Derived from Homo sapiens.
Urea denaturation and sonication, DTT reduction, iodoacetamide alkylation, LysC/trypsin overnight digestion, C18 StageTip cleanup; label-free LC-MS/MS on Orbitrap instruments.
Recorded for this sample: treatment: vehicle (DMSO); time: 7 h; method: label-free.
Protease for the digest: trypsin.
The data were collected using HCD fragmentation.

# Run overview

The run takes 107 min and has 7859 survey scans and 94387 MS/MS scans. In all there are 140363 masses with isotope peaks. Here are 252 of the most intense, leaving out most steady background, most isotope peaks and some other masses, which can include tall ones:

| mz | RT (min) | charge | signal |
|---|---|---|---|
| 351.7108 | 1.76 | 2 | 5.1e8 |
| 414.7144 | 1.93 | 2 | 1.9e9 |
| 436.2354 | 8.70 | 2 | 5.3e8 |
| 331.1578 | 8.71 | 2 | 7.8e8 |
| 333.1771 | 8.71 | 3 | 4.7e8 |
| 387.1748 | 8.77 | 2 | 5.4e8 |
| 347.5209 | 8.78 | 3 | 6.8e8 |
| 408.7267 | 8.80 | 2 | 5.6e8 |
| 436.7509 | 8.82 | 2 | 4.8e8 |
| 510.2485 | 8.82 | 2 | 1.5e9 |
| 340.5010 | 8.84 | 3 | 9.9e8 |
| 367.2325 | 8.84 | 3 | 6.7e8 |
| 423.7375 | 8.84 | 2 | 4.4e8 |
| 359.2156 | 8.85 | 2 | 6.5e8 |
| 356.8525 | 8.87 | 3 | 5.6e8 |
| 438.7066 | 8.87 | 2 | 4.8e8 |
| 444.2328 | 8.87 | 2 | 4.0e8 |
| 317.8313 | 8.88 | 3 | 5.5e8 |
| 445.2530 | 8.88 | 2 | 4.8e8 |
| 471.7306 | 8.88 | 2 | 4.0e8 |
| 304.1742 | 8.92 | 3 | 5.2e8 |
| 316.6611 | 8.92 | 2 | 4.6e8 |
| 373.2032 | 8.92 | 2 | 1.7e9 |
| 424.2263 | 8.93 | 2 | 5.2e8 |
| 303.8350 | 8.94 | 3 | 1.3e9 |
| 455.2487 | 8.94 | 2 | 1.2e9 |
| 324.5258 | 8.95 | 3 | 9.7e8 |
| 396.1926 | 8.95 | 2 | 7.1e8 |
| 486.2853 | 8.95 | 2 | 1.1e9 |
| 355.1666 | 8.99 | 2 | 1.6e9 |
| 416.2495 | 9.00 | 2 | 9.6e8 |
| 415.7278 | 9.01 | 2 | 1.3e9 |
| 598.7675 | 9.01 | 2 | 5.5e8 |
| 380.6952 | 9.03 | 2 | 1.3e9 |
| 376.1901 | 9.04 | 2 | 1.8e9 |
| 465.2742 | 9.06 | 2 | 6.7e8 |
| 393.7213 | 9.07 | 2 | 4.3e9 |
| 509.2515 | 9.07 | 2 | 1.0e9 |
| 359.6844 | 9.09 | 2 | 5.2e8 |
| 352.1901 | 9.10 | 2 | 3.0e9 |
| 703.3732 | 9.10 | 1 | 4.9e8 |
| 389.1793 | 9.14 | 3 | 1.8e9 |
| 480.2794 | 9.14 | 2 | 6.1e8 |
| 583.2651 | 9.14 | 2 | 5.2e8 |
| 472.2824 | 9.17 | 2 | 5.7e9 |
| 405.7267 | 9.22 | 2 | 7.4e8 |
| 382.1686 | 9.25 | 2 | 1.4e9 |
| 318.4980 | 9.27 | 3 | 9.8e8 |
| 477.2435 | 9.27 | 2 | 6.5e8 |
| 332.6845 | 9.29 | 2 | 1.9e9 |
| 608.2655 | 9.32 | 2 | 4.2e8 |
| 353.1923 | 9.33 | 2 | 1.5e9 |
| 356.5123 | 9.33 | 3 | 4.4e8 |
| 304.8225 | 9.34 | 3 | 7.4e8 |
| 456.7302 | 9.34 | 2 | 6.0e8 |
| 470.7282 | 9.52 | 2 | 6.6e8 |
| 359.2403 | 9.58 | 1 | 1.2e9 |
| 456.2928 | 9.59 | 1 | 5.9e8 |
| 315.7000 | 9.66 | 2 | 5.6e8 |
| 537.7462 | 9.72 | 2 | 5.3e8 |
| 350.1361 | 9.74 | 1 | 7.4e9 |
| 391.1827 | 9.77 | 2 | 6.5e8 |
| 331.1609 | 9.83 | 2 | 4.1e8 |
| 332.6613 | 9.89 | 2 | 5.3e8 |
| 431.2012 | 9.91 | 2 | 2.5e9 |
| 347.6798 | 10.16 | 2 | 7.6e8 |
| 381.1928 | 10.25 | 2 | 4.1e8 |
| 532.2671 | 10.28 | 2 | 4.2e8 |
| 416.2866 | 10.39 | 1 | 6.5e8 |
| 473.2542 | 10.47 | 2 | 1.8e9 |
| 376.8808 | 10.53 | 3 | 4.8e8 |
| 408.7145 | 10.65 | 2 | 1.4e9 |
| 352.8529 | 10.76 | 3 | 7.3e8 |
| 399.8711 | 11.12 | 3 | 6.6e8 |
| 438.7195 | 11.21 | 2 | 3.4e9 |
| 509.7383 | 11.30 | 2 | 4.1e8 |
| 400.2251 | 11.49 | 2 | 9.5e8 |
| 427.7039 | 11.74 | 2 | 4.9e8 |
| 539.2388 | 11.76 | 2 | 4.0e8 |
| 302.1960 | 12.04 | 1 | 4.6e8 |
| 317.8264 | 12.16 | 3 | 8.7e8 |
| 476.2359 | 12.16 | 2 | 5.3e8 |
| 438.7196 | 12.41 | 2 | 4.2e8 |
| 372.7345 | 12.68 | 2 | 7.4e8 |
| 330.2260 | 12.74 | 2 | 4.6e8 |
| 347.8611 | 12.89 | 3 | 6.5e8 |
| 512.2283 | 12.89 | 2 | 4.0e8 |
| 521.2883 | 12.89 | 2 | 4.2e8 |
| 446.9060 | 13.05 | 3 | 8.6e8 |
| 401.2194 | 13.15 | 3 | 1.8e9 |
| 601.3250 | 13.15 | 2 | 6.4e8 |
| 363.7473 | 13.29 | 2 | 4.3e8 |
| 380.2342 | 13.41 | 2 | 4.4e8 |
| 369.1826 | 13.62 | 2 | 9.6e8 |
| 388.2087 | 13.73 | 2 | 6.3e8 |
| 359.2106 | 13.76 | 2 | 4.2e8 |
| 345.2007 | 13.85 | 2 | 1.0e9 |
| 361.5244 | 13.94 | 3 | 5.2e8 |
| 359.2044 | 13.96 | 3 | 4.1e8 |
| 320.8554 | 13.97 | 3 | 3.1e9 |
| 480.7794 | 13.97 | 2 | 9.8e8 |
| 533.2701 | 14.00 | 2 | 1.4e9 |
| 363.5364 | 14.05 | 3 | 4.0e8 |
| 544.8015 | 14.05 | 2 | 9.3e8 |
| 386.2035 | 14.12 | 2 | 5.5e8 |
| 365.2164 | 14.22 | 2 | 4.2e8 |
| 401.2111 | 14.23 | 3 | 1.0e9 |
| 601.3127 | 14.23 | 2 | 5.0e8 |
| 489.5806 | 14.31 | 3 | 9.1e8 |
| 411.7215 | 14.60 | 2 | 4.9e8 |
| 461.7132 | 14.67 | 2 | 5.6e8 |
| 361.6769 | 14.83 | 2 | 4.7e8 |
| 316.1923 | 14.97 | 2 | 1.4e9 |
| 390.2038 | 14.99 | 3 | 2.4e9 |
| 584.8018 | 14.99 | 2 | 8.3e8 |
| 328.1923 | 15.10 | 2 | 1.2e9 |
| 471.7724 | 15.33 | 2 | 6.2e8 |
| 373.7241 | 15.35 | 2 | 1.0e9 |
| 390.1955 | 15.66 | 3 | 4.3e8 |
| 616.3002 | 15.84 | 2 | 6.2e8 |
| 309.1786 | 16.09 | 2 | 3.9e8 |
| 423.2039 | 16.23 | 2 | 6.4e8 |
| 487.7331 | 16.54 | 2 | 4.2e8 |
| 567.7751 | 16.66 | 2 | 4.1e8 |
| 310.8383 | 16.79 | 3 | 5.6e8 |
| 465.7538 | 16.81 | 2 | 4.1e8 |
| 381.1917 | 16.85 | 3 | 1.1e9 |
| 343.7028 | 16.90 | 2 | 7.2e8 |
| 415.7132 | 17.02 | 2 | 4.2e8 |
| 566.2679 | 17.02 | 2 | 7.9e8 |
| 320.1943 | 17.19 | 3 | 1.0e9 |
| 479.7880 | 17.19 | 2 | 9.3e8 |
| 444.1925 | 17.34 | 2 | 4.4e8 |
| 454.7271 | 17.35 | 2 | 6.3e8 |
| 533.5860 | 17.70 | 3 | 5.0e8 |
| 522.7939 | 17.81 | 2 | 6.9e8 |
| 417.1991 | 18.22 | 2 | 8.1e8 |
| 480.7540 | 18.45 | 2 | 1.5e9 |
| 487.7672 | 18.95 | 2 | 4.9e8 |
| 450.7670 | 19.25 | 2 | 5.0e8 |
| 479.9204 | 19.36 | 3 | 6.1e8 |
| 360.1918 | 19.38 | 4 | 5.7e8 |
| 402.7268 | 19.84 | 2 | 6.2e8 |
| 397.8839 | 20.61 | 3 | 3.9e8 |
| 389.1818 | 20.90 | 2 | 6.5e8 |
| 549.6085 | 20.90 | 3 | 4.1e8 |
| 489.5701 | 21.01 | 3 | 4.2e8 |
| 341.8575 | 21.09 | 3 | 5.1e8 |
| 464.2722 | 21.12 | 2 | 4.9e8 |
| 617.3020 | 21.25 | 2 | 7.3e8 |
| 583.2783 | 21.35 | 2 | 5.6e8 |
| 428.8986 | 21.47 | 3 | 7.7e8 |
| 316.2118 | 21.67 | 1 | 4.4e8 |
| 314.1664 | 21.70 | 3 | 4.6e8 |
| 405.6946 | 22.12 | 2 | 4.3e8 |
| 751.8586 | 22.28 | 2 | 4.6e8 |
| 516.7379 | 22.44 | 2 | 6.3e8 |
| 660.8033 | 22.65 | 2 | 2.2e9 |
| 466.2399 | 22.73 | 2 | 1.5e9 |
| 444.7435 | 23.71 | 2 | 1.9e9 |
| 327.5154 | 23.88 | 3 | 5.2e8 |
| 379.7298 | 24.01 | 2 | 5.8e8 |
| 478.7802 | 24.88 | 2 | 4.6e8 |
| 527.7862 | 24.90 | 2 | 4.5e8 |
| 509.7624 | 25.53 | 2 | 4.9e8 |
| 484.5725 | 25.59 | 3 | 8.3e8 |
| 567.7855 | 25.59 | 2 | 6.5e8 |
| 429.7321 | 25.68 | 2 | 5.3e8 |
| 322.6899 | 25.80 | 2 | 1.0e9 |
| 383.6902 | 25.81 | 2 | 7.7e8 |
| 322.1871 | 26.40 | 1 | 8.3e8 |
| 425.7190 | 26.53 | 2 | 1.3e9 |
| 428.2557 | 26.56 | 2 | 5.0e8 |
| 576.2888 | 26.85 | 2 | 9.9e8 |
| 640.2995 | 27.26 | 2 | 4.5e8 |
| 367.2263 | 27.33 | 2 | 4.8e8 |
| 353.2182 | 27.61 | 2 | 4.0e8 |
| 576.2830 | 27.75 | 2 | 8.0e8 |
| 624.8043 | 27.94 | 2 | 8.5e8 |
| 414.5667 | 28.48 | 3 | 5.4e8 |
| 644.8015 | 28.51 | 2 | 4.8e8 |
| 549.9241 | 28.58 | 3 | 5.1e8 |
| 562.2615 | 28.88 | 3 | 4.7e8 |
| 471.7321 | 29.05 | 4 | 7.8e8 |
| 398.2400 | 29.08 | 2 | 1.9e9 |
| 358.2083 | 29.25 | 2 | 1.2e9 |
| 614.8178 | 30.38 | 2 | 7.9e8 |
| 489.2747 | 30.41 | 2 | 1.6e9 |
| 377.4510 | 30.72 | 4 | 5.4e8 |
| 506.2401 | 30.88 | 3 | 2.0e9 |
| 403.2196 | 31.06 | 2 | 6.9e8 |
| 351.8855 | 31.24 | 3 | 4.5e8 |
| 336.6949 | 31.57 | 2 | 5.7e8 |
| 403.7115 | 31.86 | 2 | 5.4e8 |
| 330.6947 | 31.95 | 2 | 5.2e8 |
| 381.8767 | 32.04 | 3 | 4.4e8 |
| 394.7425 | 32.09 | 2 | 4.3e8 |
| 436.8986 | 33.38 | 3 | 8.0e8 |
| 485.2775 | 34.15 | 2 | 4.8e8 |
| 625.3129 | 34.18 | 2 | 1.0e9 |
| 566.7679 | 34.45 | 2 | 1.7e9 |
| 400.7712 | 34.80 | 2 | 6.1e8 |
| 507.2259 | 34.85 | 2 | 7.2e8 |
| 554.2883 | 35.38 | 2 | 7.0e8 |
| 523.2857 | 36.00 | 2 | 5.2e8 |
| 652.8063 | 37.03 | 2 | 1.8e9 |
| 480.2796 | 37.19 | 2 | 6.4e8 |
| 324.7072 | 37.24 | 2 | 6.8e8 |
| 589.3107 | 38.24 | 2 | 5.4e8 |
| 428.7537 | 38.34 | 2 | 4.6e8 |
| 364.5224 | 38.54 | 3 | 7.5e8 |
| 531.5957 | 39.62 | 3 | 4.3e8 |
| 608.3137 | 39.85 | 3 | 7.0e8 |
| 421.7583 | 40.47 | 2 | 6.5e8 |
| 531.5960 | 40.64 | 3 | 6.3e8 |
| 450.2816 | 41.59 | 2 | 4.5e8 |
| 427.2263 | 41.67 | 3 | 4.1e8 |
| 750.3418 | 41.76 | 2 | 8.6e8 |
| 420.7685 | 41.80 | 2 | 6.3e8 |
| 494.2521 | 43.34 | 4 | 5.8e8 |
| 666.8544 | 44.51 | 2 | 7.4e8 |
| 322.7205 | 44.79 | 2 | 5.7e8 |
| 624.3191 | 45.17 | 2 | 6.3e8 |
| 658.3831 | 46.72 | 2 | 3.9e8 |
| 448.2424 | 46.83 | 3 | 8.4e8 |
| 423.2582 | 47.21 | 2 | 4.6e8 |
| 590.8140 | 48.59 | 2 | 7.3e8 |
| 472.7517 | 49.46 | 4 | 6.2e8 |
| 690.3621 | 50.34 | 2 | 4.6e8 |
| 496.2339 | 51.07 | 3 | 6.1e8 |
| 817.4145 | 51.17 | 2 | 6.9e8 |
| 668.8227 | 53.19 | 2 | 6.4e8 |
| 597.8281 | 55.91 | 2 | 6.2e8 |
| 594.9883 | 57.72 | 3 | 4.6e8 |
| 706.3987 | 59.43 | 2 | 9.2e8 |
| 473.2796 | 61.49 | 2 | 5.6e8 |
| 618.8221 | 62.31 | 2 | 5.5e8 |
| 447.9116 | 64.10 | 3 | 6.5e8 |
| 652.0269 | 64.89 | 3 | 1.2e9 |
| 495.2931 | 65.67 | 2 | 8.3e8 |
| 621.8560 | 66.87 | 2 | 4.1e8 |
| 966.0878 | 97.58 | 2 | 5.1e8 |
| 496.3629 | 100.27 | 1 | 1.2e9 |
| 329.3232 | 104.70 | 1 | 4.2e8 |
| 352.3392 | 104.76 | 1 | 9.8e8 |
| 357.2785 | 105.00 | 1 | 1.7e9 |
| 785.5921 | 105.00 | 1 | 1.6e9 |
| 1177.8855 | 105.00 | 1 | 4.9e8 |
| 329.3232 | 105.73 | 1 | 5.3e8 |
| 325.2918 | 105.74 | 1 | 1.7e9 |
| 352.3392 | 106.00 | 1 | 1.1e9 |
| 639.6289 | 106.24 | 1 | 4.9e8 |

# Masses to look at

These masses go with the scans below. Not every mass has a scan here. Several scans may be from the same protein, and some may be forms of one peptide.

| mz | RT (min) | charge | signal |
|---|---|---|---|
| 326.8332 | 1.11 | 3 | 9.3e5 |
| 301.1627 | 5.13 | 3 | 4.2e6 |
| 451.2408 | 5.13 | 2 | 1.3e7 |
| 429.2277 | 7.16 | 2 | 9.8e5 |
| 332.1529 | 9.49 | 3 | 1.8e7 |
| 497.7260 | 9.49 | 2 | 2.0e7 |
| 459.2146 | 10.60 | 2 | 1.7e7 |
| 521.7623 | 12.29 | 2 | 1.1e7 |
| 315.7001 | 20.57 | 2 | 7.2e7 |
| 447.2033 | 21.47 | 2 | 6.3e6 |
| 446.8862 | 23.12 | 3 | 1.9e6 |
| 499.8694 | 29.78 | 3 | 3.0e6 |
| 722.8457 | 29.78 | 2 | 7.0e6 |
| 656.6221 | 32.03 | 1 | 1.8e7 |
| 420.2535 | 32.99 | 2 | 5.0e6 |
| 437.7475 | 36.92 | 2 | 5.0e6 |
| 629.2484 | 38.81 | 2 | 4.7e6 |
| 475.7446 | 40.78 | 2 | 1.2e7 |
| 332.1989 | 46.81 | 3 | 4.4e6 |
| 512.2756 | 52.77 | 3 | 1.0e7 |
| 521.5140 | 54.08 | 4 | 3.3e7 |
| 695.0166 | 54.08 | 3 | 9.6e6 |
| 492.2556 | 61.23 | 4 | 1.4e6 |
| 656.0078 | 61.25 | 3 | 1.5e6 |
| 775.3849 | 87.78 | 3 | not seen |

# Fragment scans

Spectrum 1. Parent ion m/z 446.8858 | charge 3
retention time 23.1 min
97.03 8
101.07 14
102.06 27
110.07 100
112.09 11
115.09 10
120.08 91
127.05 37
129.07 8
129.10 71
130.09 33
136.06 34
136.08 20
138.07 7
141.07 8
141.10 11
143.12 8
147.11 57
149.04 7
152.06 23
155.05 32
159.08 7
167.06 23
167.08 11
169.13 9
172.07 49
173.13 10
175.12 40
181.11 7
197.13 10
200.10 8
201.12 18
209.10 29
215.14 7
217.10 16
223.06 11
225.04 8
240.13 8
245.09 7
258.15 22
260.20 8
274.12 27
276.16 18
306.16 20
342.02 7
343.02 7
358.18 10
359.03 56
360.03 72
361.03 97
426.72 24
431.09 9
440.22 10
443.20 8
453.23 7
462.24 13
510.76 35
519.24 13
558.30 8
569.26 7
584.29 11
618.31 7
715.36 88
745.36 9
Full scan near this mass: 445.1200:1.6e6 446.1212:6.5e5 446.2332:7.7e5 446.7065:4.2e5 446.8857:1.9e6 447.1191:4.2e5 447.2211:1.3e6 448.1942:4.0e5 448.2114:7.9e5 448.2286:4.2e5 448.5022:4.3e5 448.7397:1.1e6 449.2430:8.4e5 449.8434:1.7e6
Ions assigned: 147.11 -> y1 +K, 276.16 -> y2 +E, 519.24 -> y4 +NE, 618.31 -> y5 +V, 715.36 -> y6 +P, 358.18 -> y6^2, 426.72 -> y7^2 +H, 462.24 -> y8^2 +A, 510.76 -> y9^2 +P, 584.29 -> y10^2 +F, 172.07 -> b2 +GN, 129.10 -> y1-H2O, 130.09 -> y1-NH3, 258.15 -> y2-H2O, 453.23 -> y8-H2O^2, 155.05 -> b2-NH3, 169.13 -> PV-CO internal, 181.11 -> AH-CO internal, 197.13 -> PV internal, 209.10 -> AH internal, 306.16 -> PAH internal, 440.22 -> PVNE internal, 102.06 -> Imm-E, 110.07 -> Imm-H, 120.08 -> Imm-F
Proposed sequence: GNFPAHPVNEEK
Certainty: 0.99

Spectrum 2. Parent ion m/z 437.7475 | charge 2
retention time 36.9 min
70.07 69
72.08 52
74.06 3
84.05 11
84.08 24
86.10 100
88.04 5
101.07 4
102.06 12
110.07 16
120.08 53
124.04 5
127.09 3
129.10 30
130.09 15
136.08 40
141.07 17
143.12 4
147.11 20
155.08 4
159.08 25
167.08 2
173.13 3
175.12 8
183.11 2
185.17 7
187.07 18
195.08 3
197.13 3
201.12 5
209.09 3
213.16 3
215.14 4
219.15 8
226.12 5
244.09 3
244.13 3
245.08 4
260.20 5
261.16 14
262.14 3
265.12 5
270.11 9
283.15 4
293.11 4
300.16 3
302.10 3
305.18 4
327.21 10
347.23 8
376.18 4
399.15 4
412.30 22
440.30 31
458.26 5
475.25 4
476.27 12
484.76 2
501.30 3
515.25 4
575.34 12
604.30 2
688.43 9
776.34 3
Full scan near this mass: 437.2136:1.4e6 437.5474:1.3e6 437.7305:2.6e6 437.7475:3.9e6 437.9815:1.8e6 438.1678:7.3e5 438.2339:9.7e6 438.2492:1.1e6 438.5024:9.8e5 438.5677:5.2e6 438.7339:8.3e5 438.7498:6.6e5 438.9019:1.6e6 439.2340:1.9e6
Ions assigned: 147.11 -> y1 +K, 260.20 -> y2 +L, 347.23 -> y3 +S, 476.27 -> y4 +E, 575.34 -> y5 +V, 688.43 -> y6 +L, 187.07 -> b2 +GE, 300.16 -> b3 +L, 129.10 -> y1-H2O, 130.09 -> y1-NH3, 458.26 -> y4-H2O, 159.08 -> a2, 72.08 -> Imm-V, 84.05 -> Imm-E-H2O, 84.08 -> Imm-K-NH3, 86.10 -> Imm-L/I, 102.06 -> Imm-E
Proposed sequence: GELVESLK
Certainty: 0.99
Another precursor seems to contribute: RLGLPGDEVDNK, charge 3, m/z 438.23; its peaks: 261.16 -> y2, 327.21 -> b3, 376.18 -> y3, 440.30 -> b4, 475.25 -> y4, 604.30 -> y5, 776.34 -> y7

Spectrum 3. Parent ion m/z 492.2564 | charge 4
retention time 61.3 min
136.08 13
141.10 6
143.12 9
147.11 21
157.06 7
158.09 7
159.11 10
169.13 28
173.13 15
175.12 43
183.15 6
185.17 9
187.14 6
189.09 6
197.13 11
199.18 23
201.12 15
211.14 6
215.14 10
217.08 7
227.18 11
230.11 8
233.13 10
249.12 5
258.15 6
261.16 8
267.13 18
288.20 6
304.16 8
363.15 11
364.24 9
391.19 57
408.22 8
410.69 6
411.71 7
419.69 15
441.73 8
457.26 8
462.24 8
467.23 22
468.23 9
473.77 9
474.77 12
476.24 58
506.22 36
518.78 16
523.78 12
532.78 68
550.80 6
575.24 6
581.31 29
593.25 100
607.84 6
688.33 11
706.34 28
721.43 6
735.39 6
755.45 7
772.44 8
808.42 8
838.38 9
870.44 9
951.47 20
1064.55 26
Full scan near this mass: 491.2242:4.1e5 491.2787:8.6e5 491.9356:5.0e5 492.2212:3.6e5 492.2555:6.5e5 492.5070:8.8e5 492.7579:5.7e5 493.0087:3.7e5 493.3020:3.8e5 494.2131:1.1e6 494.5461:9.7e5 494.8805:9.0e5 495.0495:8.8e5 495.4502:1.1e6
Ions assigned: 175.12 -> y1 +R, 304.16 -> y2 +E, 391.19 -> y3 +S, 506.22 -> y4 +D, 593.25 -> y5 +S, 706.34 -> y6 +L, 227.18 -> b2 +LL, 364.24 -> b3 +H, 735.39 -> b6 +SFH, 411.71 -> b7^2 +S, 951.47 -> b8 +E, 476.24 -> b8^2, 1064.55 -> b9 +L, 532.78 -> b9^2, 581.31 -> b10^2 +P, 158.09 -> y1-NH3, 575.24 -> y5-H2O, 688.33 -> y6-H2O, 467.23 -> b8-H2O^2, 523.78 -> b9-H2O^2, 199.18 -> a2, 169.13 -> PV-CO internal, 173.13 -> LS-CO internal, 183.15 -> LP-CO internal, 189.09 -> SE-CO internal, 197.13 -> PV internal, 201.12 -> LS internal, 211.14 -> LP internal, 217.08 -> SE internal
Proposed sequence: LLHSFHSELPVLSDSER
Certainty: 0.99

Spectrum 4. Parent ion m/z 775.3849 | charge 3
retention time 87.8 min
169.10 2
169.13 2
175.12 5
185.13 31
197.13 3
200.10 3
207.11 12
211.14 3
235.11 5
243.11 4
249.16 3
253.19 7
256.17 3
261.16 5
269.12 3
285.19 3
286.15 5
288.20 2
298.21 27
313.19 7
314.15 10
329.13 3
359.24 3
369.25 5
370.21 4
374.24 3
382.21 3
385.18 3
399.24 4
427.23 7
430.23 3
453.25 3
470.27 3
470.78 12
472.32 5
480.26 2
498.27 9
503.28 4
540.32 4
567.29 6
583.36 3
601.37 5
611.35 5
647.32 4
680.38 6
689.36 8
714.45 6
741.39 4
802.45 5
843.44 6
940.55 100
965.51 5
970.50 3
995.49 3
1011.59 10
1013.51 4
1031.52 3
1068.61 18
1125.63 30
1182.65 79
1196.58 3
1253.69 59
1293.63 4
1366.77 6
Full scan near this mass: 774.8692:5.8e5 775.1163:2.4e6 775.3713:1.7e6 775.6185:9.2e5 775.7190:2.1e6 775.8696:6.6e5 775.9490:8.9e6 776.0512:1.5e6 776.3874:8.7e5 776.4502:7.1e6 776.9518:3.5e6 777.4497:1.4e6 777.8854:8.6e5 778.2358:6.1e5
Ions assigned: 261.16 -> y2 +NK, 374.24 -> y3 +L, 503.28 -> y4 +E, 689.36 -> y5 +W, 802.45 -> y6 +L, 965.51 -> y7 +Y, 1196.58 -> y9 +AC(+57.02), 1293.63 -> y10 +P, 647.32 -> y10^2, 567.29 -> b6, 680.38 -> b7 +L, 843.44 -> b8 +Y, 1031.52 -> b10 +ST, 1013.51 -> b10-H2O
Proposed sequence: GSSVHVLYSTPAC(+57.02)YLWELNK
Certainty: 0.90
Another precursor seems to contribute: ALIAGGGAPEIELALR, charge 2, m/z 775.95; its peaks: 175.12 -> y1, 185.13 -> b2, 288.20 -> y2, 298.21 -> b3, 359.24 -> y3, 369.25 -> b4, 472.32 -> y4, 540.32 -> b7, 601.37 -> y5, 611.35 -> b8, 714.45 -> y6, 940.55 -> y8, 1011.59 -> y9, 1068.61 -> y10, 1125.63 -> y11, 1182.65 -> y12, 1253.69 -> y13, 1366.77 -> y14

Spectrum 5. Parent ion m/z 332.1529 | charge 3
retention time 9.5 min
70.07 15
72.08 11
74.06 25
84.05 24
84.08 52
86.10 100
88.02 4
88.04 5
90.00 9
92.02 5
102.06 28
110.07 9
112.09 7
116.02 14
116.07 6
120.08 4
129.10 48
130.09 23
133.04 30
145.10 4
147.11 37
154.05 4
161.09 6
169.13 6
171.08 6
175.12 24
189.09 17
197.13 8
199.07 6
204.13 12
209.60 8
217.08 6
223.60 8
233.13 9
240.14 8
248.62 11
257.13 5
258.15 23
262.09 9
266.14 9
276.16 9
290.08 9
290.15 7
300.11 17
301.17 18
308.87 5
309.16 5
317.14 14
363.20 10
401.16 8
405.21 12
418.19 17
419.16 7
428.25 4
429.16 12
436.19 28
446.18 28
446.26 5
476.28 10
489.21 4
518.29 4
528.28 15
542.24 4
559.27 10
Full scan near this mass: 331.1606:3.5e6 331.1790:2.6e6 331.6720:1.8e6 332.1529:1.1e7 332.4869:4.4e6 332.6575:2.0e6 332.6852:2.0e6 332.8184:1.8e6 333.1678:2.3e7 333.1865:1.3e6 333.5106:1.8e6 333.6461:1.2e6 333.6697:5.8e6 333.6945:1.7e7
Ions assigned: 147.11 -> y1 +K, 74.06 -> y1^2, 276.16 -> y2 +E, 436.19 -> y3 +C(+57.02), 317.14 -> b2 +C(+57.02)R, 446.18 -> b3 +E, 223.60 -> b3^2, 559.27 -> b4 +L, 129.10 -> y1-H2O, 130.09 -> y1-NH3, 258.15 -> y2-H2O, 300.11 -> b2-NH3, 429.16 -> b3-NH3, 542.24 -> b4-NH3, 133.04 -> a1, 418.19 -> a3, 262.09 -> C(+57.02)E-CO internal, 290.08 -> C(+57.02)E internal, 84.05 -> Imm-E-H2O, 84.08 -> Imm-K-NH3, 86.10 -> Imm-L/I, 102.06 -> Imm-E, 112.09 -> Imm-R-NH3
Proposed sequence: C(+57.02)RELC(+57.02)EK
Certainty: 0.99

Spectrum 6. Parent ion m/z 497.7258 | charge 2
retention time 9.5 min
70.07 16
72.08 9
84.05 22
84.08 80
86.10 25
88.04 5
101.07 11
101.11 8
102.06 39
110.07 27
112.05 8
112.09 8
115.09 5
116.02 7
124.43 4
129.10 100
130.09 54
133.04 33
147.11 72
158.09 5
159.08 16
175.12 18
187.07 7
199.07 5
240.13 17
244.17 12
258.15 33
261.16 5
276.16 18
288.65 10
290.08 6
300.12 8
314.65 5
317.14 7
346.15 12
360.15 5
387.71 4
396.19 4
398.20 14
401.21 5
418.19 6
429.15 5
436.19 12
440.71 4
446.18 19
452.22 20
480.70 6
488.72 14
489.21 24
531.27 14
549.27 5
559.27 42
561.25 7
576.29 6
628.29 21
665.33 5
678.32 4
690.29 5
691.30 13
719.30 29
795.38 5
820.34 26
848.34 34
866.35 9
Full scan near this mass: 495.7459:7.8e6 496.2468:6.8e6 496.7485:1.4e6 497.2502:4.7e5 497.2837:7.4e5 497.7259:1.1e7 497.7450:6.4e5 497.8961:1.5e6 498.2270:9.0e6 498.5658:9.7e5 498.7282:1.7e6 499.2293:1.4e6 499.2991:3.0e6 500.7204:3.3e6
The same neutral mass as scan 5, at another charge and at about the same time. Recurring here: that scan's b2, b3, b4, y1, y2 and y3.
Ions assigned: 147.11 -> y1 +K, 276.16 -> y2 +E, 436.19 -> y3 +C(+57.02), 549.27 -> y4 +L, 678.32 -> y5 +E, 317.14 -> b2 +C(+57.02)R, 446.18 -> b3 +E, 559.27 -> b4 +L, 719.30 -> b5 +C(+57.02), 360.15 -> b5^2, 848.34 -> b6 +E, 129.10 -> y1-H2O, 130.09 -> y1-NH3, 258.15 -> y2-H2O, 300.12 -> b2-NH3, 429.15 -> b3-NH3, 133.04 -> a1, 418.19 -> a3, 531.27 -> a4, 691.30 -> a5, 820.34 -> a6, 488.72 -> parent-H2O^2, 489.21 -> parent-NH3^2, 290.08 -> C(+57.02)E internal, 84.05 -> Imm-E-H2O, 84.08 -> Imm-K-NH3, 86.10 -> Imm-L/I, 101.11 -> Imm-K, 102.06 -> Imm-E, 112.09 -> Imm-R-NH3
Proposed sequence: C(+57.02)RELC(+57.02)EK
Certainty: 0.99

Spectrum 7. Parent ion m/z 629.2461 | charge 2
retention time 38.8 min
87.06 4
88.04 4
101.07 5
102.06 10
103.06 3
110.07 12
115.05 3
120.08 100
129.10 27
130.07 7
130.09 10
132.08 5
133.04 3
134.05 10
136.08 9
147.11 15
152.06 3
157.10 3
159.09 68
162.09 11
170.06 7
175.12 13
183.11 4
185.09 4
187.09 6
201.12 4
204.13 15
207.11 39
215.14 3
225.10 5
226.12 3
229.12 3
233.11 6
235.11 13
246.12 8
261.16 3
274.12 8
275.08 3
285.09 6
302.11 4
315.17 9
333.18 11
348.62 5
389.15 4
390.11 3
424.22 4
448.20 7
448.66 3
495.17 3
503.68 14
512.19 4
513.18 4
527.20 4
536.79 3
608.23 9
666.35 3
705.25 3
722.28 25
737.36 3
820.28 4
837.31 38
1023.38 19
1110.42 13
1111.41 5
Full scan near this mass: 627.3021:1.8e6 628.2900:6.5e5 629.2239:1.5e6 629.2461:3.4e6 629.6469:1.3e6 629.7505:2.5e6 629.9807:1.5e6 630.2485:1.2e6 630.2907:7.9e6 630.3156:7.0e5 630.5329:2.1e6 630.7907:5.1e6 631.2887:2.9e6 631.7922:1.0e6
Ions assigned: 147.11 -> y1 +K, 204.13 -> y2 +G, 333.18 -> y3 +E, 448.20 -> y4 +D, 608.23 -> y5 +C(+57.02), 722.28 -> y6 +N, 837.31 -> y7 +D, 1023.38 -> y8 +W, 512.19 -> y8^2, 1110.42 -> y9 +S, 235.11 -> b2 +FS, 129.10 -> y1-H2O, 130.09 -> y1-NH3, 315.17 -> y3-H2O, 705.25 -> y6-NH3, 820.28 -> y7-NH3, 503.68 -> y8-NH3^2, 207.11 -> a2, 246.12 -> SW-CO internal, 274.12 -> SW internal, 275.08 -> NC(+57.02) internal, 302.11 -> WD internal, 389.15 -> SWD internal, 390.11 -> DNC(+57.02) internal, 87.06 -> Imm-N, 88.04 -> Imm-D, 102.06 -> Imm-E, 120.08 -> Imm-F, 133.04 -> Imm-C(cam), 159.09 -> Imm-W
Proposed sequence: FSWDNC(+57.02)DEGK
Certainty: 0.99

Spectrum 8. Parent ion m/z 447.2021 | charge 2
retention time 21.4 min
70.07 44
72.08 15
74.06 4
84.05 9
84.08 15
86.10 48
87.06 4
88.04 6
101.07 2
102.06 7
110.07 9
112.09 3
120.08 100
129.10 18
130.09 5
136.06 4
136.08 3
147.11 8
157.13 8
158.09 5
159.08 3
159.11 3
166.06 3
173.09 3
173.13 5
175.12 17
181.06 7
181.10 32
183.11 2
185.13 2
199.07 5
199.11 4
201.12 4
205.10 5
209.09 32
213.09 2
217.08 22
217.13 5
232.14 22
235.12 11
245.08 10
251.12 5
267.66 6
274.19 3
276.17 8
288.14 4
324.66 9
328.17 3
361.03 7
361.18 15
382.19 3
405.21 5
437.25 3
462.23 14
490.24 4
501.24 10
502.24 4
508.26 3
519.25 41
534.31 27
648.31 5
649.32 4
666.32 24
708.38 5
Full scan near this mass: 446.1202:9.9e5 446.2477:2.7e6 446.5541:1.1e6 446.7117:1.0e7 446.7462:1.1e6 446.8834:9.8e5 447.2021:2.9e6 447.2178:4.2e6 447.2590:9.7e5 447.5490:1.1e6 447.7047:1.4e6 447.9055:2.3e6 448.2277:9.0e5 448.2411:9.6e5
Ions assigned: 175.12 -> y1 +R, 274.19 -> y2 +V, 437.25 -> y3 +Y, 534.31 -> y4 +P, 267.66 -> y4^2, 649.32 -> y5 +D, 245.08 -> b2 +DE, 158.09 -> y1-NH3, 88.04 -> a1, 217.08 -> a2, 70.07 -> Imm-P, 72.08 -> Imm-V, 84.05 -> Imm-E-H2O, 102.06 -> Imm-E, 112.09 -> Imm-R-NH3, 136.08 -> Imm-Y
Proposed sequence: DEDPYVR
Certainty: 0.99

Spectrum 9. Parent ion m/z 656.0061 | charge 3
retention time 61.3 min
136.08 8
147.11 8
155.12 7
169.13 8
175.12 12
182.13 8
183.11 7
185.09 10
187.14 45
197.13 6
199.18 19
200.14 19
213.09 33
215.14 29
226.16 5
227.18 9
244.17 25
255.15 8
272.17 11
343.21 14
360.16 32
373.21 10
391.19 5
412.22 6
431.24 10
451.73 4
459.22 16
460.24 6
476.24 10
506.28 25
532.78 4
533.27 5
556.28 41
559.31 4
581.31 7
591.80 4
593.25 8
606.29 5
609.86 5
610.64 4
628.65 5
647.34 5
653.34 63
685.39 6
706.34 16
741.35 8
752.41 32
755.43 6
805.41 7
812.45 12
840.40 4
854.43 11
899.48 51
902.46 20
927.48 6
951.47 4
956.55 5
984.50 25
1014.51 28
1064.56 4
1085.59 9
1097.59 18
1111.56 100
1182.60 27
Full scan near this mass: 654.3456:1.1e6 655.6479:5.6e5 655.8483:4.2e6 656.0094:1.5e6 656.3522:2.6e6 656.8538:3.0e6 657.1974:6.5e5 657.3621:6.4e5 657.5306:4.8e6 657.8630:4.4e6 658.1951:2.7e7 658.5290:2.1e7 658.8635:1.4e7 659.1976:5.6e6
The same neutral mass as scan 3, at another charge and at about the same time. Shared peaks include scan 3's b8^2, b9, b9^2, b10^2, y1, y3, y5 and y6.
Ions assigned: 175.12 -> y1 +R, 391.19 -> y3 +SE, 593.25 -> y5 +SD, 706.34 -> y6 +L, 805.41 -> y7 +V, 902.46 -> y8 +P, 451.73 -> y8^2, 227.18 -> b2 +LL, 951.47 -> b8, 476.24 -> b8^2, 1064.56 -> b9 +L, 532.78 -> b9^2, 581.31 -> b10^2 +P, 199.18 -> a2
Proposed sequence: LLHSFHSELPVLSDSER
Certainty: 0.90
Another precursor seems to contribute: KAPDFVFYAPR, charge 2, m/z 655.85; its peaks: 200.14 -> b2, 272.17 -> y2, 343.21 -> y3, 412.22 -> b4, 506.28 -> y4, 653.34 -> y5, 752.41 -> y6, 899.48 -> y7, 1014.51 -> y8, 1111.56 -> y9, 1182.60 -> y10

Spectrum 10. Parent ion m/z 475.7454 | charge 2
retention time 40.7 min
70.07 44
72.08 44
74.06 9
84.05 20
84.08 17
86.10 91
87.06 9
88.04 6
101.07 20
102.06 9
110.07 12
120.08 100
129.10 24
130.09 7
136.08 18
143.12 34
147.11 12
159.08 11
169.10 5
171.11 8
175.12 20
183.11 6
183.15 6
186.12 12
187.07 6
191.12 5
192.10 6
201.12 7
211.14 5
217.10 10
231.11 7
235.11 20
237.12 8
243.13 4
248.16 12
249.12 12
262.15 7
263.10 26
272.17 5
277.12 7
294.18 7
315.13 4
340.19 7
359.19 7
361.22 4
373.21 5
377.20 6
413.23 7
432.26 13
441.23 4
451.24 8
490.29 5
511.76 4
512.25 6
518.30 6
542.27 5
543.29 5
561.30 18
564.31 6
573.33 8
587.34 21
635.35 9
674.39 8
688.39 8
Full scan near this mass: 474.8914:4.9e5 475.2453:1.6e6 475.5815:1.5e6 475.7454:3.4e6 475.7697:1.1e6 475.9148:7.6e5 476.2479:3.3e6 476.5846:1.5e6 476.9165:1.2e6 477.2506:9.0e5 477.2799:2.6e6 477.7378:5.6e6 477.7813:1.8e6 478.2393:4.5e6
Ions assigned: 147.11 -> y1 +K, 248.16 -> y2 +T, 377.20 -> y3 +E, 490.29 -> y4 +L, 587.34 -> y5 +P, 294.18 -> y5^2, 688.39 -> y6 +T, 263.10 -> b2 +FD, 129.10 -> y1-H2O, 130.09 -> y1-NH3, 359.19 -> y3-H2O, 235.11 -> a2, 183.15 -> PL-CO internal, 211.14 -> PL internal, 243.13 -> LE internal, 340.19 -> PLE internal, 441.23 -> TPLE internal, 70.07 -> Imm-P, 74.06 -> Imm-T, 84.05 -> Imm-E-H2O, 84.08 -> Imm-K-NH3, 86.10 -> Imm-L/I, 88.04 -> Imm-D, 102.06 -> Imm-E, 120.08 -> Imm-F
Proposed sequence: FDTPLETK
Certainty: 0.99

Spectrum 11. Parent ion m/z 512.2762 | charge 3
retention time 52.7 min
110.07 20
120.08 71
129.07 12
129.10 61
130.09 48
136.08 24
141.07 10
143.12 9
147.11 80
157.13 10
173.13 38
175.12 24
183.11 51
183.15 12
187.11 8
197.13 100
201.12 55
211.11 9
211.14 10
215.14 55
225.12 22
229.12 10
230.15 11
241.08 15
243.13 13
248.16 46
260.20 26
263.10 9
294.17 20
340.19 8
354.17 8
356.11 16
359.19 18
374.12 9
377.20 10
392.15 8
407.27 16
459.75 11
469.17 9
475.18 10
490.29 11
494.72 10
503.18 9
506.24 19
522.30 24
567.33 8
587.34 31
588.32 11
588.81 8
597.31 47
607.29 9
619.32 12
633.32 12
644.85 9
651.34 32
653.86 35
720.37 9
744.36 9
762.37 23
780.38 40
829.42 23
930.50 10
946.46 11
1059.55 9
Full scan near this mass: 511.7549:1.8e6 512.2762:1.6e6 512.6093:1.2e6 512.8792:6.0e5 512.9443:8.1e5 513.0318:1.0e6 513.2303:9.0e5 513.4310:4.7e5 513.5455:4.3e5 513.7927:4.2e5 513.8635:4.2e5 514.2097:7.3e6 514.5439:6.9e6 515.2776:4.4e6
Against scan 10, the neutral mass is about 584.33 Da heavier. Shared peaks include scan 10's y1, y2, y3, y4, y5 and y5^2.
Ions assigned: 147.11 -> y1 +K, 248.16 -> y2 +T, 377.20 -> y3 +E, 490.29 -> y4 +L, 587.34 -> y5 +P, 294.17 -> y5^2, 597.31 -> y10^2, 653.86 -> y11^2 +I, 229.12 -> b2 +EV, 129.10 -> y1-H2O, 130.09 -> y1-NH3, 230.15 -> y2-H2O, 359.19 -> y3-H2O, 588.81 -> y10-NH3^2, 644.85 -> y11-H2O^2, 211.11 -> b2-H2O, 567.33 -> b5-H2O, 829.42 -> b7-H2O, 201.12 -> a2, 340.19 -> PLE internal, 506.24 -> SRFD internal, 120.08 -> Imm-F
Proposed sequence: EVISRFDTPLETK
Certainty: 0.99
Another precursor seems to contribute: ELEEDFIK, charge 2, m/z 511.76; its peaks: 243.13 -> b2, 260.20 -> y2, 407.27 -> y3, 522.30 -> y4, 651.34 -> y5, 780.38 -> y6

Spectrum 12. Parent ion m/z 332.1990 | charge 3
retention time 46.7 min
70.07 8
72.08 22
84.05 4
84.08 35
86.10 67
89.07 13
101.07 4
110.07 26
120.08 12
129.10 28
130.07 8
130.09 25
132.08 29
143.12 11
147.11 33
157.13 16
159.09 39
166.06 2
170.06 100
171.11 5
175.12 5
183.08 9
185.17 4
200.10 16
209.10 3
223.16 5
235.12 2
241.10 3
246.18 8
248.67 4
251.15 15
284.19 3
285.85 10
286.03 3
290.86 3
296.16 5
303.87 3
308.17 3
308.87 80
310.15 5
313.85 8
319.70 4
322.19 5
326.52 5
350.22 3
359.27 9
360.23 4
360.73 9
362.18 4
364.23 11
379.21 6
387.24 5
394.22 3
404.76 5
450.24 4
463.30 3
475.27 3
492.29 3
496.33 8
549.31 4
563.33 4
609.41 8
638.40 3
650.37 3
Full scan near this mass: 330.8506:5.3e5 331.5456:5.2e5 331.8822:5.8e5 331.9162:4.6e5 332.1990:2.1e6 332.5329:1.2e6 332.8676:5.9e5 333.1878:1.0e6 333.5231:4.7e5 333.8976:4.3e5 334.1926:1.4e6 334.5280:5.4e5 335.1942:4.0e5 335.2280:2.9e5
Ions assigned: 147.11 -> y1 +K, 246.18 -> y2 +V, 359.27 -> y3 +L, 496.33 -> y4 +H, 248.67 -> y4^2, 609.41 -> y5 +I, 404.76 -> y7^2 +AQ, 129.10 -> y1-H2O, 130.09 -> y1-NH3, 360.73 -> y6-NH3^2, 310.15 -> b5-NH3^2, 326.52 -> parent-NH3^3, 350.22 -> HLV internal, 364.23 -> IHL internal, 379.21 -> QIH internal, 450.24 -> AQIH internal, 463.30 -> IHLV internal, 492.29 -> QIHL internal, 72.08 -> Imm-V, 84.05 -> Imm-Q-NH3, 84.08 -> Imm-K-NH3, 86.10 -> Imm-L/I, 101.07 -> Imm-Q, 110.07 -> Imm-H, 159.09 -> Imm-W
Proposed sequence: WAQIHLVK
Certainty: 0.99

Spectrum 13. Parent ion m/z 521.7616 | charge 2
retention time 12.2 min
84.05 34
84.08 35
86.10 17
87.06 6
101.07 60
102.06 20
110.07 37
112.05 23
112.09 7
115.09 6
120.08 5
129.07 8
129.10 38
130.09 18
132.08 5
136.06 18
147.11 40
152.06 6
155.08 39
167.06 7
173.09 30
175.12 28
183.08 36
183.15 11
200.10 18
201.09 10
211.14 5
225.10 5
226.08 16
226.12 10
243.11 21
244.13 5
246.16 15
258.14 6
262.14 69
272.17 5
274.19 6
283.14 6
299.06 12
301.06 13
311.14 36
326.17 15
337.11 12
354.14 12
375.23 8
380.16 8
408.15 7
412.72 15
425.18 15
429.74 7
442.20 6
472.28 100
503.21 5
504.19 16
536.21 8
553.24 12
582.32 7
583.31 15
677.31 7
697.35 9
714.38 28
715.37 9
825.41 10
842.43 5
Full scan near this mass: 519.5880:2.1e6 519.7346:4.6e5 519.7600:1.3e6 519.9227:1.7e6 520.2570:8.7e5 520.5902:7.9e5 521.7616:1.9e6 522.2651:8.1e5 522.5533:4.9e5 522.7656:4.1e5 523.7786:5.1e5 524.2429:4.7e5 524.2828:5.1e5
Ions assigned: 147.11 -> y1 +K, 262.14 -> y2 +D, 375.23 -> y3 +I, 472.28 -> y4 +P, 714.38 -> y6 +NQ, 201.09 -> b2 +EA, 129.10 -> y1-H2O, 130.09 -> y1-NH3, 244.13 -> y2-H2O, 582.32 -> y5-H2O, 583.31 -> y5-NH3, 697.35 -> y6-NH3, 825.41 -> y7-NH3, 412.72 -> y7-H2O^2, 183.08 -> b2-H2O, 311.14 -> b3-H2O, 425.18 -> b4-H2O, 553.24 -> b5-H2O, 102.06 -> a1, 173.09 -> a2, 183.15 -> PI-CO internal, 200.10 -> AQ internal, 211.14 -> PI internal, 226.12 -> QP internal, 243.11 -> QN internal, 326.17 -> PID internal, 442.20 -> AQNQ internal, 84.05 -> Imm-E-H2O, 84.08 -> Imm-K-NH3, 86.10 -> Imm-L/I, 87.06 -> Imm-N, 101.07 -> Imm-Q
Proposed sequence: EAQNQPIDK
Certainty: 0.99

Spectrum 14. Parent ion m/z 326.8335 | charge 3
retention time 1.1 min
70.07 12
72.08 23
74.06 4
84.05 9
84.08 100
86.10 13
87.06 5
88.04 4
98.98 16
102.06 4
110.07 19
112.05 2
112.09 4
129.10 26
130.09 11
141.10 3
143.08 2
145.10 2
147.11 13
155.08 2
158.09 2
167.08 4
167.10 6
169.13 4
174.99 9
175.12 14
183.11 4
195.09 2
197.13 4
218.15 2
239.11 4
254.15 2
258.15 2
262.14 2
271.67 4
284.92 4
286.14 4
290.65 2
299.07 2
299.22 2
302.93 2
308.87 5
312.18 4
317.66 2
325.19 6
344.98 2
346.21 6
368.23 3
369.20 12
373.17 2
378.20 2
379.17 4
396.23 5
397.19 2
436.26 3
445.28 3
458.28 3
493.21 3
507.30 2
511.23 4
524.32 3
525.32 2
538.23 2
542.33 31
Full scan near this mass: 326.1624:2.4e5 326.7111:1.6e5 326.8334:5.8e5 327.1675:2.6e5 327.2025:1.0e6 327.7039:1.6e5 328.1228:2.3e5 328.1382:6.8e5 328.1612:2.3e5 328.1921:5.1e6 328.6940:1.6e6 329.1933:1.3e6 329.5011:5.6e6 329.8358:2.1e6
Ions assigned: 175.12 -> y1 +R, 312.18 -> y2 +H, 369.20 -> y3 +G, 239.11 -> b2 +HT, 397.19 -> b4 +AS, 511.23 -> b5 +N, 158.09 -> y1-NH3, 379.17 -> b4-H2O, 493.21 -> b5-H2O, 72.08 -> Imm-V, 74.06 -> Imm-T, 87.06 -> Imm-N, 110.07 -> Imm-H, 112.09 -> Imm-R-NH3
Proposed sequence: HTASNVGHR
Certainty: 0.99

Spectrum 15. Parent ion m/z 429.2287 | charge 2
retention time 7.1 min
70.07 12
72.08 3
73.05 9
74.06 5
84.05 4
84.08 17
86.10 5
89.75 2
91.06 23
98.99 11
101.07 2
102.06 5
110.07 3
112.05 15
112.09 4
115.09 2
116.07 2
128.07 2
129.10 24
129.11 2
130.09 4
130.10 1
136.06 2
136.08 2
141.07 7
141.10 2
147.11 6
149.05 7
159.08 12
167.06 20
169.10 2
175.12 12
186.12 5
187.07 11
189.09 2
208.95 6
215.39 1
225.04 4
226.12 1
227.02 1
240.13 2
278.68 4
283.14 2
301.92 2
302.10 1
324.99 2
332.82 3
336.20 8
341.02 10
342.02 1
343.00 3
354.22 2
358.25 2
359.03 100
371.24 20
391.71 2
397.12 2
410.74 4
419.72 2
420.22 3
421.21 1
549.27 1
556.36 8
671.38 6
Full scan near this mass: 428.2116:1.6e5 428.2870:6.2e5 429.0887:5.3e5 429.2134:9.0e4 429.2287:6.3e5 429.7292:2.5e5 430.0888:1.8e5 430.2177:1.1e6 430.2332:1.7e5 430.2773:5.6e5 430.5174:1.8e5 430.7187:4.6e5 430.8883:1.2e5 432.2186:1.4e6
Ions assigned: 175.12 -> y1 +R, 371.24 -> y3 +PV, 556.36 -> y5 +GK, 278.68 -> y5^2, 671.38 -> y6 +D, 336.20 -> y6^2, 187.07 -> b2 +GE, 302.10 -> b3 +D, 354.22 -> y3-NH3, 391.71 -> y7-H2O^2, 159.08 -> a2, 420.22 -> parent-H2O^2, 70.07 -> Imm-P, 72.08 -> Imm-V, 84.05 -> Imm-E-H2O, 84.08 -> Imm-K-NH3, 102.06 -> Imm-E, 112.09 -> Imm-R-NH3, 129.11 -> Imm-R
Proposed sequence: GEDGKPVR
Certainty: 0.95

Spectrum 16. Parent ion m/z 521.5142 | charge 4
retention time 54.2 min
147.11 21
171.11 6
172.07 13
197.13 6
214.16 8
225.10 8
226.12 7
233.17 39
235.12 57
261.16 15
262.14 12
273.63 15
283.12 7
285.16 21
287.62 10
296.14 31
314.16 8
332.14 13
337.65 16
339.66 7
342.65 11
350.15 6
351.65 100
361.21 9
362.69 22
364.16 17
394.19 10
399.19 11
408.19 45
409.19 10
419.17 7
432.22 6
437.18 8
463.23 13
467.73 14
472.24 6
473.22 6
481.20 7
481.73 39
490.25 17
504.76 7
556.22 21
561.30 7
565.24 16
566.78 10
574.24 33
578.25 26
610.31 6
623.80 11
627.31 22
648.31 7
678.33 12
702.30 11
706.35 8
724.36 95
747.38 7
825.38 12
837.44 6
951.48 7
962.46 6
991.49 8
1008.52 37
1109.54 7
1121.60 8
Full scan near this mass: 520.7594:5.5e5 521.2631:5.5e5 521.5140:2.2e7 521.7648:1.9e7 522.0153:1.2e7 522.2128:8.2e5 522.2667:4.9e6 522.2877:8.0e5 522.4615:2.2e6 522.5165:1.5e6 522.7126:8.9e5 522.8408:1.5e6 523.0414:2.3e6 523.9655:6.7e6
Ions assigned: 147.11 -> y1 +K, 262.14 -> y2 +D, 361.21 -> y3 +V, 490.25 -> y4 +E, 627.31 -> y5 +H, 314.16 -> y5^2, 724.36 -> y6 +P, 362.69 -> y6^2, 837.44 -> y7 +L, 951.48 -> y8 +N, 1008.52 -> y9 +G, 504.76 -> y9^2, 1121.60 -> y10 +I, 561.30 -> y10^2, 235.12 -> b2 +HP, 350.15 -> b3 +D, 437.18 -> b4 +S, 574.24 -> b5 +H, 287.62 -> b5^2, 702.30 -> b6 +Q, 351.65 -> b6^2, 408.19 -> b7^2 +L, 962.46 -> b8 +F, 481.73 -> b8^2, 566.78 -> b10^2 +IG, 623.80 -> b11^2 +N, 472.24 -> y4-H2O, 473.22 -> y4-NH3, 706.35 -> y6-H2O, 991.49 -> y9-NH3, 332.14 -> b3-H2O, 419.17 -> b4-H2O, 556.22 -> b5-H2O, 342.65 -> b6-H2O^2, 409.19 -> a4, 171.11 -> IG internal, 172.07 -> GN internal, 225.10 -> SH internal, 233.17 -> LF-CO internal, 261.16 -> LF internal, 285.16 -> IGN internal, 364.16 -> PHE internal, 432.22 -> FIGN internal, 463.23 -> PHEV internal, 481.20 -> HEVD internal, 565.24 -> PDSHQ internal, 578.25 -> PHEVD internal
Proposed sequence: HPDSHQLFIGNLPHEVDK
Certainty: 0.99

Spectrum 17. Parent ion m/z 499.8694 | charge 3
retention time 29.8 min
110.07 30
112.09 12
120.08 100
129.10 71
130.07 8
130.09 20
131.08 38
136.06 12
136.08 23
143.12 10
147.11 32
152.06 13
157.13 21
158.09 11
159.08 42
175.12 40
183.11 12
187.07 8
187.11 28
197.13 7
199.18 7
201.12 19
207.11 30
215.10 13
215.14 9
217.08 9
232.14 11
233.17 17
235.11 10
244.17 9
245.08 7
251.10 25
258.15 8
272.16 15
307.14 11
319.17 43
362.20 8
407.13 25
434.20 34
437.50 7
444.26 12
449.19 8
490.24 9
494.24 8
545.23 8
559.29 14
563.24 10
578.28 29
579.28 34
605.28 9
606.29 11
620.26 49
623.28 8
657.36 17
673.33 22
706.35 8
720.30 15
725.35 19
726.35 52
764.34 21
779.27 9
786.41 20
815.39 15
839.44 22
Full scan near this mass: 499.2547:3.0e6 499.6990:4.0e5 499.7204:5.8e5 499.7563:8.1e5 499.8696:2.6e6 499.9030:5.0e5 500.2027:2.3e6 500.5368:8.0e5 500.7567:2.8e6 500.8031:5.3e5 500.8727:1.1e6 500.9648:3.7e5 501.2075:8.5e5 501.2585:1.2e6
Ions assigned: 175.12 -> y1 +R, 232.14 -> y2 +G, 319.17 -> y3 +S, 434.20 -> y4 +D, 563.24 -> y5 +E, 620.26 -> y6 +G, 779.27 -> b6, 158.09 -> y1-NH3, 545.23 -> y5-H2O, 110.07 -> Imm-H, 112.09 -> Imm-R-NH3, 120.08 -> Imm-F
Proposed sequence: LEHQFAVGEDSGR + an iron(III) ion in place of three protons (+52.911 Da) (site open)
Certainty: 0.90

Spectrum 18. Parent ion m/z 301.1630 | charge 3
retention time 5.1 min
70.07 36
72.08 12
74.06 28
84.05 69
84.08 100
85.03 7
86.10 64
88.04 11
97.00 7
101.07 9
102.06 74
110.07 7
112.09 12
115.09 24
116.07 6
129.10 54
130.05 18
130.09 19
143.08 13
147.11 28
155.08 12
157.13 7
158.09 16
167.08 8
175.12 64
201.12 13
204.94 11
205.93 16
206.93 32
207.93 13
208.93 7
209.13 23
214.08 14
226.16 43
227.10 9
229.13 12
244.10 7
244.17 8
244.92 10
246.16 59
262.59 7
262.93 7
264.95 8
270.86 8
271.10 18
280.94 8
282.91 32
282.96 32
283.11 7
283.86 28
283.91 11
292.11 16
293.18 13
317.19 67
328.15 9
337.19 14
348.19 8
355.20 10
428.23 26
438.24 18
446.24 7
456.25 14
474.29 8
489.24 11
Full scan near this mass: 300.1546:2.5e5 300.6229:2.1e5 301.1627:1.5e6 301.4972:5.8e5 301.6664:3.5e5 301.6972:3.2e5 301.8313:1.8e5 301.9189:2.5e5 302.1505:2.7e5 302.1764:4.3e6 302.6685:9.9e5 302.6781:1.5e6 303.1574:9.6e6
Ions assigned: 175.12 -> y1 +R, 246.16 -> y2 +A, 317.19 -> y3 +A, 446.24 -> y4 +E, 226.16 -> b2 +KP, 355.20 -> b3 +E, 456.25 -> b4 +T, 158.09 -> y1-NH3, 229.13 -> y2-NH3, 428.23 -> y4-H2O, 209.13 -> b2-NH3, 337.19 -> b3-H2O, 438.24 -> b4-H2O, 328.15 -> PET internal, 70.07 -> Imm-P, 74.06 -> Imm-T, 84.05 -> Imm-E-H2O, 84.08 -> Imm-K-NH3, 102.06 -> Imm-E, 112.09 -> Imm-R-NH3
Proposed sequence: KPETEAAR
Certainty: 0.99

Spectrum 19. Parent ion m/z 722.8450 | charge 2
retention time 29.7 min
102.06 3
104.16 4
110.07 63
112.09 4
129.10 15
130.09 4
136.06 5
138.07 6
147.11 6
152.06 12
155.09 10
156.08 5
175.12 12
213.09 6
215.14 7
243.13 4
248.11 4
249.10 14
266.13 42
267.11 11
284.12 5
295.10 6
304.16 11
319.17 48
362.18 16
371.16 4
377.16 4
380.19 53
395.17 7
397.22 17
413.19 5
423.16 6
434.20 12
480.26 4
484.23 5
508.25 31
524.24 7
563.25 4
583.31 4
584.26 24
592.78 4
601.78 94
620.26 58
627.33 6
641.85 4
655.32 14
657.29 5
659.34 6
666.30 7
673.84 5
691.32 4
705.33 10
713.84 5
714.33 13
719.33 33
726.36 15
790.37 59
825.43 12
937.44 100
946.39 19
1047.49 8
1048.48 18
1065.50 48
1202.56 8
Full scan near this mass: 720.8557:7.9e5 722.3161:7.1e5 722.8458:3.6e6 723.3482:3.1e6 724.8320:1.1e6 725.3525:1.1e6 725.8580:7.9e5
Relative to scan 17, this peptide measures about 52.91 Da lighter. Recurring here: scan 17's y1, y3, y4, y5 and y6. Moved by the same mass: that scan's b6 to 726.36.
Ions assigned: 175.12 -> y1 +R, 319.17 -> y3 +SG, 434.20 -> y4 +D, 563.25 -> y5 +E, 620.26 -> y6 +G, 719.33 -> y7 +V, 790.37 -> y8 +A, 937.44 -> y9 +F, 1065.50 -> y10 +Q, 1202.56 -> y11 +H, 601.78 -> y11^2, 666.30 -> y12^2 +E, 243.13 -> b2 +LE, 380.19 -> b3 +H, 508.25 -> b4 +Q, 655.32 -> b5 +F, 726.36 -> b6 +A, 825.43 -> b7 +V, 1047.49 -> y10-H2O, 1048.48 -> y10-NH3, 524.24 -> y10-H2O^2, 592.78 -> y11-H2O^2, 657.29 -> y12-H2O^2, 362.18 -> b3-H2O, 215.14 -> a2, 480.26 -> a4, 627.33 -> a5, 713.84 -> parent-H2O^2, 714.33 -> parent-NH3^2, 266.13 -> HQ internal, 413.19 -> HQF internal, 484.23 -> HQFA internal, 102.06 -> Imm-E, 110.07 -> Imm-H, 112.09 -> Imm-R-NH3
Proposed sequence: LEHQFAVGEDSGR
Certainty: 0.99

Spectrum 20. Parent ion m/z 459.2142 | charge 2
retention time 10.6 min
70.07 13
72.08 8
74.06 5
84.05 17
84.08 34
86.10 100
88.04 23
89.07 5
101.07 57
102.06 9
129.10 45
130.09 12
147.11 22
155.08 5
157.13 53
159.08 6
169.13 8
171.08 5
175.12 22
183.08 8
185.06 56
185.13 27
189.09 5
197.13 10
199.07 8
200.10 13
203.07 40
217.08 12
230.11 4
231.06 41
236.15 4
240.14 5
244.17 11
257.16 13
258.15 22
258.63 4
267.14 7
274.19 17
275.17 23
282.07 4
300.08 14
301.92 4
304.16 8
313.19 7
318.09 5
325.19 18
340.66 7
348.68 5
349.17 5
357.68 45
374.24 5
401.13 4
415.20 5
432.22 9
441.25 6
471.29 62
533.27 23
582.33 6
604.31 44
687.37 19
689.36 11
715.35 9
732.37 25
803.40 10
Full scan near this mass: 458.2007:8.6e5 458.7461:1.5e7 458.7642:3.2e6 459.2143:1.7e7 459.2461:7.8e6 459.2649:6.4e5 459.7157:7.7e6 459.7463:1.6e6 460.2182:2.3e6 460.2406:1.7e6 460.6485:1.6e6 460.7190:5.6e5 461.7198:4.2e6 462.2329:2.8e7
Ions assigned: 147.11 -> y1 +K, 275.17 -> y2 +Q, 374.24 -> y3 +V, 471.29 -> y4 +P, 236.15 -> y4^2, 687.37 -> y6 +SE, 231.06 -> b2 +DD, 318.09 -> b3 +S, 129.10 -> y1-H2O, 130.09 -> y1-NH3, 257.16 -> y2-H2O, 258.15 -> y2-NH3, 582.33 -> y5-H2O, 300.08 -> b3-H2O, 88.04 -> a1, 203.07 -> a2, 325.19 -> PVQ internal, 70.07 -> Imm-P, 72.08 -> Imm-V, 84.05 -> Imm-E-H2O, 84.08 -> Imm-K-NH3, 101.07 -> Imm-Q, 102.06 -> Imm-E
Proposed sequence: DDSEPVQK
Certainty: 0.99

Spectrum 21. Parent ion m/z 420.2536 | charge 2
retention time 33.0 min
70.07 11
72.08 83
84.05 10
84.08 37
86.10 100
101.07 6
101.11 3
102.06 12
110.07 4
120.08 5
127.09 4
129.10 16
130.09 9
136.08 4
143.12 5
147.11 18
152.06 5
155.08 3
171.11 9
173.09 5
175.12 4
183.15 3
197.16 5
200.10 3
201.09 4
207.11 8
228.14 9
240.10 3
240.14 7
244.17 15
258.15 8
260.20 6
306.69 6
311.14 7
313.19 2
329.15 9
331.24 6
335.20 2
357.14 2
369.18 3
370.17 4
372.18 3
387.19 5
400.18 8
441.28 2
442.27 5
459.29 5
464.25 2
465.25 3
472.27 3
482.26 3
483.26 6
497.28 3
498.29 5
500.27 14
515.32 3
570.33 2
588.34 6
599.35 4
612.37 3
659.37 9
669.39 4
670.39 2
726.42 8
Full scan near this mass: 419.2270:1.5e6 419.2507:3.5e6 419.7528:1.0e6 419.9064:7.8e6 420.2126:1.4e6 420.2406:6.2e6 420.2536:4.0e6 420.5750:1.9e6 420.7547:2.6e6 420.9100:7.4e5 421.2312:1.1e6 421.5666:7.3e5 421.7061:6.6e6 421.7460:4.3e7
Ions assigned: 147.11 -> y1 +K, 244.17 -> y2 +P, 515.32 -> y5 +SAL, 612.37 -> y6 +P, 306.69 -> y6^2, 669.39 -> y7 +G, 335.20 -> y7^2, 726.42 -> y8 +G, 171.11 -> b2 +LG, 228.14 -> b3 +G, 483.26 -> b6 +PSA, 129.10 -> y1-H2O, 130.09 -> y1-NH3, 465.25 -> b6-H2O, 143.12 -> a2, 70.07 -> Imm-P, 84.08 -> Imm-K-NH3, 86.10 -> Imm-L/I, 101.11 -> Imm-K
Proposed sequence: LGGPSALPK
Certainty: 0.99
Another precursor seems to contribute: KEELVAEQALK, charge 3, m/z 419.91; its peaks: 258.15 -> b2, 260.20 -> y2, 331.24 -> y3, 387.19 -> b3, 459.29 -> y4, 500.27 -> b4, 588.34 -> y5, 659.37 -> y6

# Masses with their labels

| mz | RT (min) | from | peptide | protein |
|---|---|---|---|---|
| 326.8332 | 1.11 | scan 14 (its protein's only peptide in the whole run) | HTASNVGHR | CDKN2C (rests on one peptide) |
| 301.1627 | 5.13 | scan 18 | KPETEAAR | WDR5 |
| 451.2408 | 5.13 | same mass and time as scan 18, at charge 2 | KPETEAAR | WDR5 |
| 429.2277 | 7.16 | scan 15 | GEDGKPVR | INF2 |
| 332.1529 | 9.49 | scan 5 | C(+57.02)RELC(+57.02)EK | STIP1 |
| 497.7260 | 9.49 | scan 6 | C(+57.02)RELC(+57.02)EK | STIP1 |
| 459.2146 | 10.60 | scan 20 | DDSEPVQK | G3BP1 |
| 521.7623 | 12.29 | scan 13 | EAQNQPIDK | CSTF3 |
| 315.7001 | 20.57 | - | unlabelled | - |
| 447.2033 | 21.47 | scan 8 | DEDPYVR | AP2B1 (or a close relative) |
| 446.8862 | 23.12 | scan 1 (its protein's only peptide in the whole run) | GNFPAHPVNEEK | MAP4 (rests on one peptide) |
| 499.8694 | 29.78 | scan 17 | LEHQFAVGEDSGR with an iron(III) ion in place of three protons (+52.911 Da); the site is not settled | MAN2B1 |
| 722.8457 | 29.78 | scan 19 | LEHQFAVGEDSGR | MAN2B1 |
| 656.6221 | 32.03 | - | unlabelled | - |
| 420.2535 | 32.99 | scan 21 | LGGPSALPK | LRRC58 |
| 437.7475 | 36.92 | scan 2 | GELVESLK | AUP1 (or a close relative) |
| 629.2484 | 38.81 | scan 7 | FSWDNC(+57.02)DEGK | GM2A |
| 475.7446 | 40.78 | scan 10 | FDTPLETK | MAN2B1 |
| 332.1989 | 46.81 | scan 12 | WAQIHLVK | MAN2B1 |
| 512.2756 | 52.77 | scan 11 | EVISRFDTPLETK | MAN2B1 |
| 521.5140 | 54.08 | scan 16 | HPDSHQLFIGNLPHEVDK | G3BP1 |
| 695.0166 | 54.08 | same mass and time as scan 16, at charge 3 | HPDSHQLFIGNLPHEVDK | G3BP1 |
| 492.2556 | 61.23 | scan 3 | LLHSFHSELPVLSDSER | NUP88 |
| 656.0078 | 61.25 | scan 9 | LLHSFHSELPVLSDSER | NUP88 |
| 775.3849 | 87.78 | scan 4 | GSSVHVLYSTPAC(+57.02)YLWELNK | MAN2B1 |

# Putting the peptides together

- Scans 4, 10, 11, 12, 17 and 19: 5 peptides of Lysosomal alpha-mannosidase (MAN2B1, O00754). These scans cover residues 346-365, 675-682, 728-740 and 917-929 of its 1011 residues.
- Scans 16 and 20: 2 peptides of Ras GTPase-activating protein-binding protein 1 (G3BP1, Q13283). These scans cover residues 336-353 and 386-393 of its 466 residues.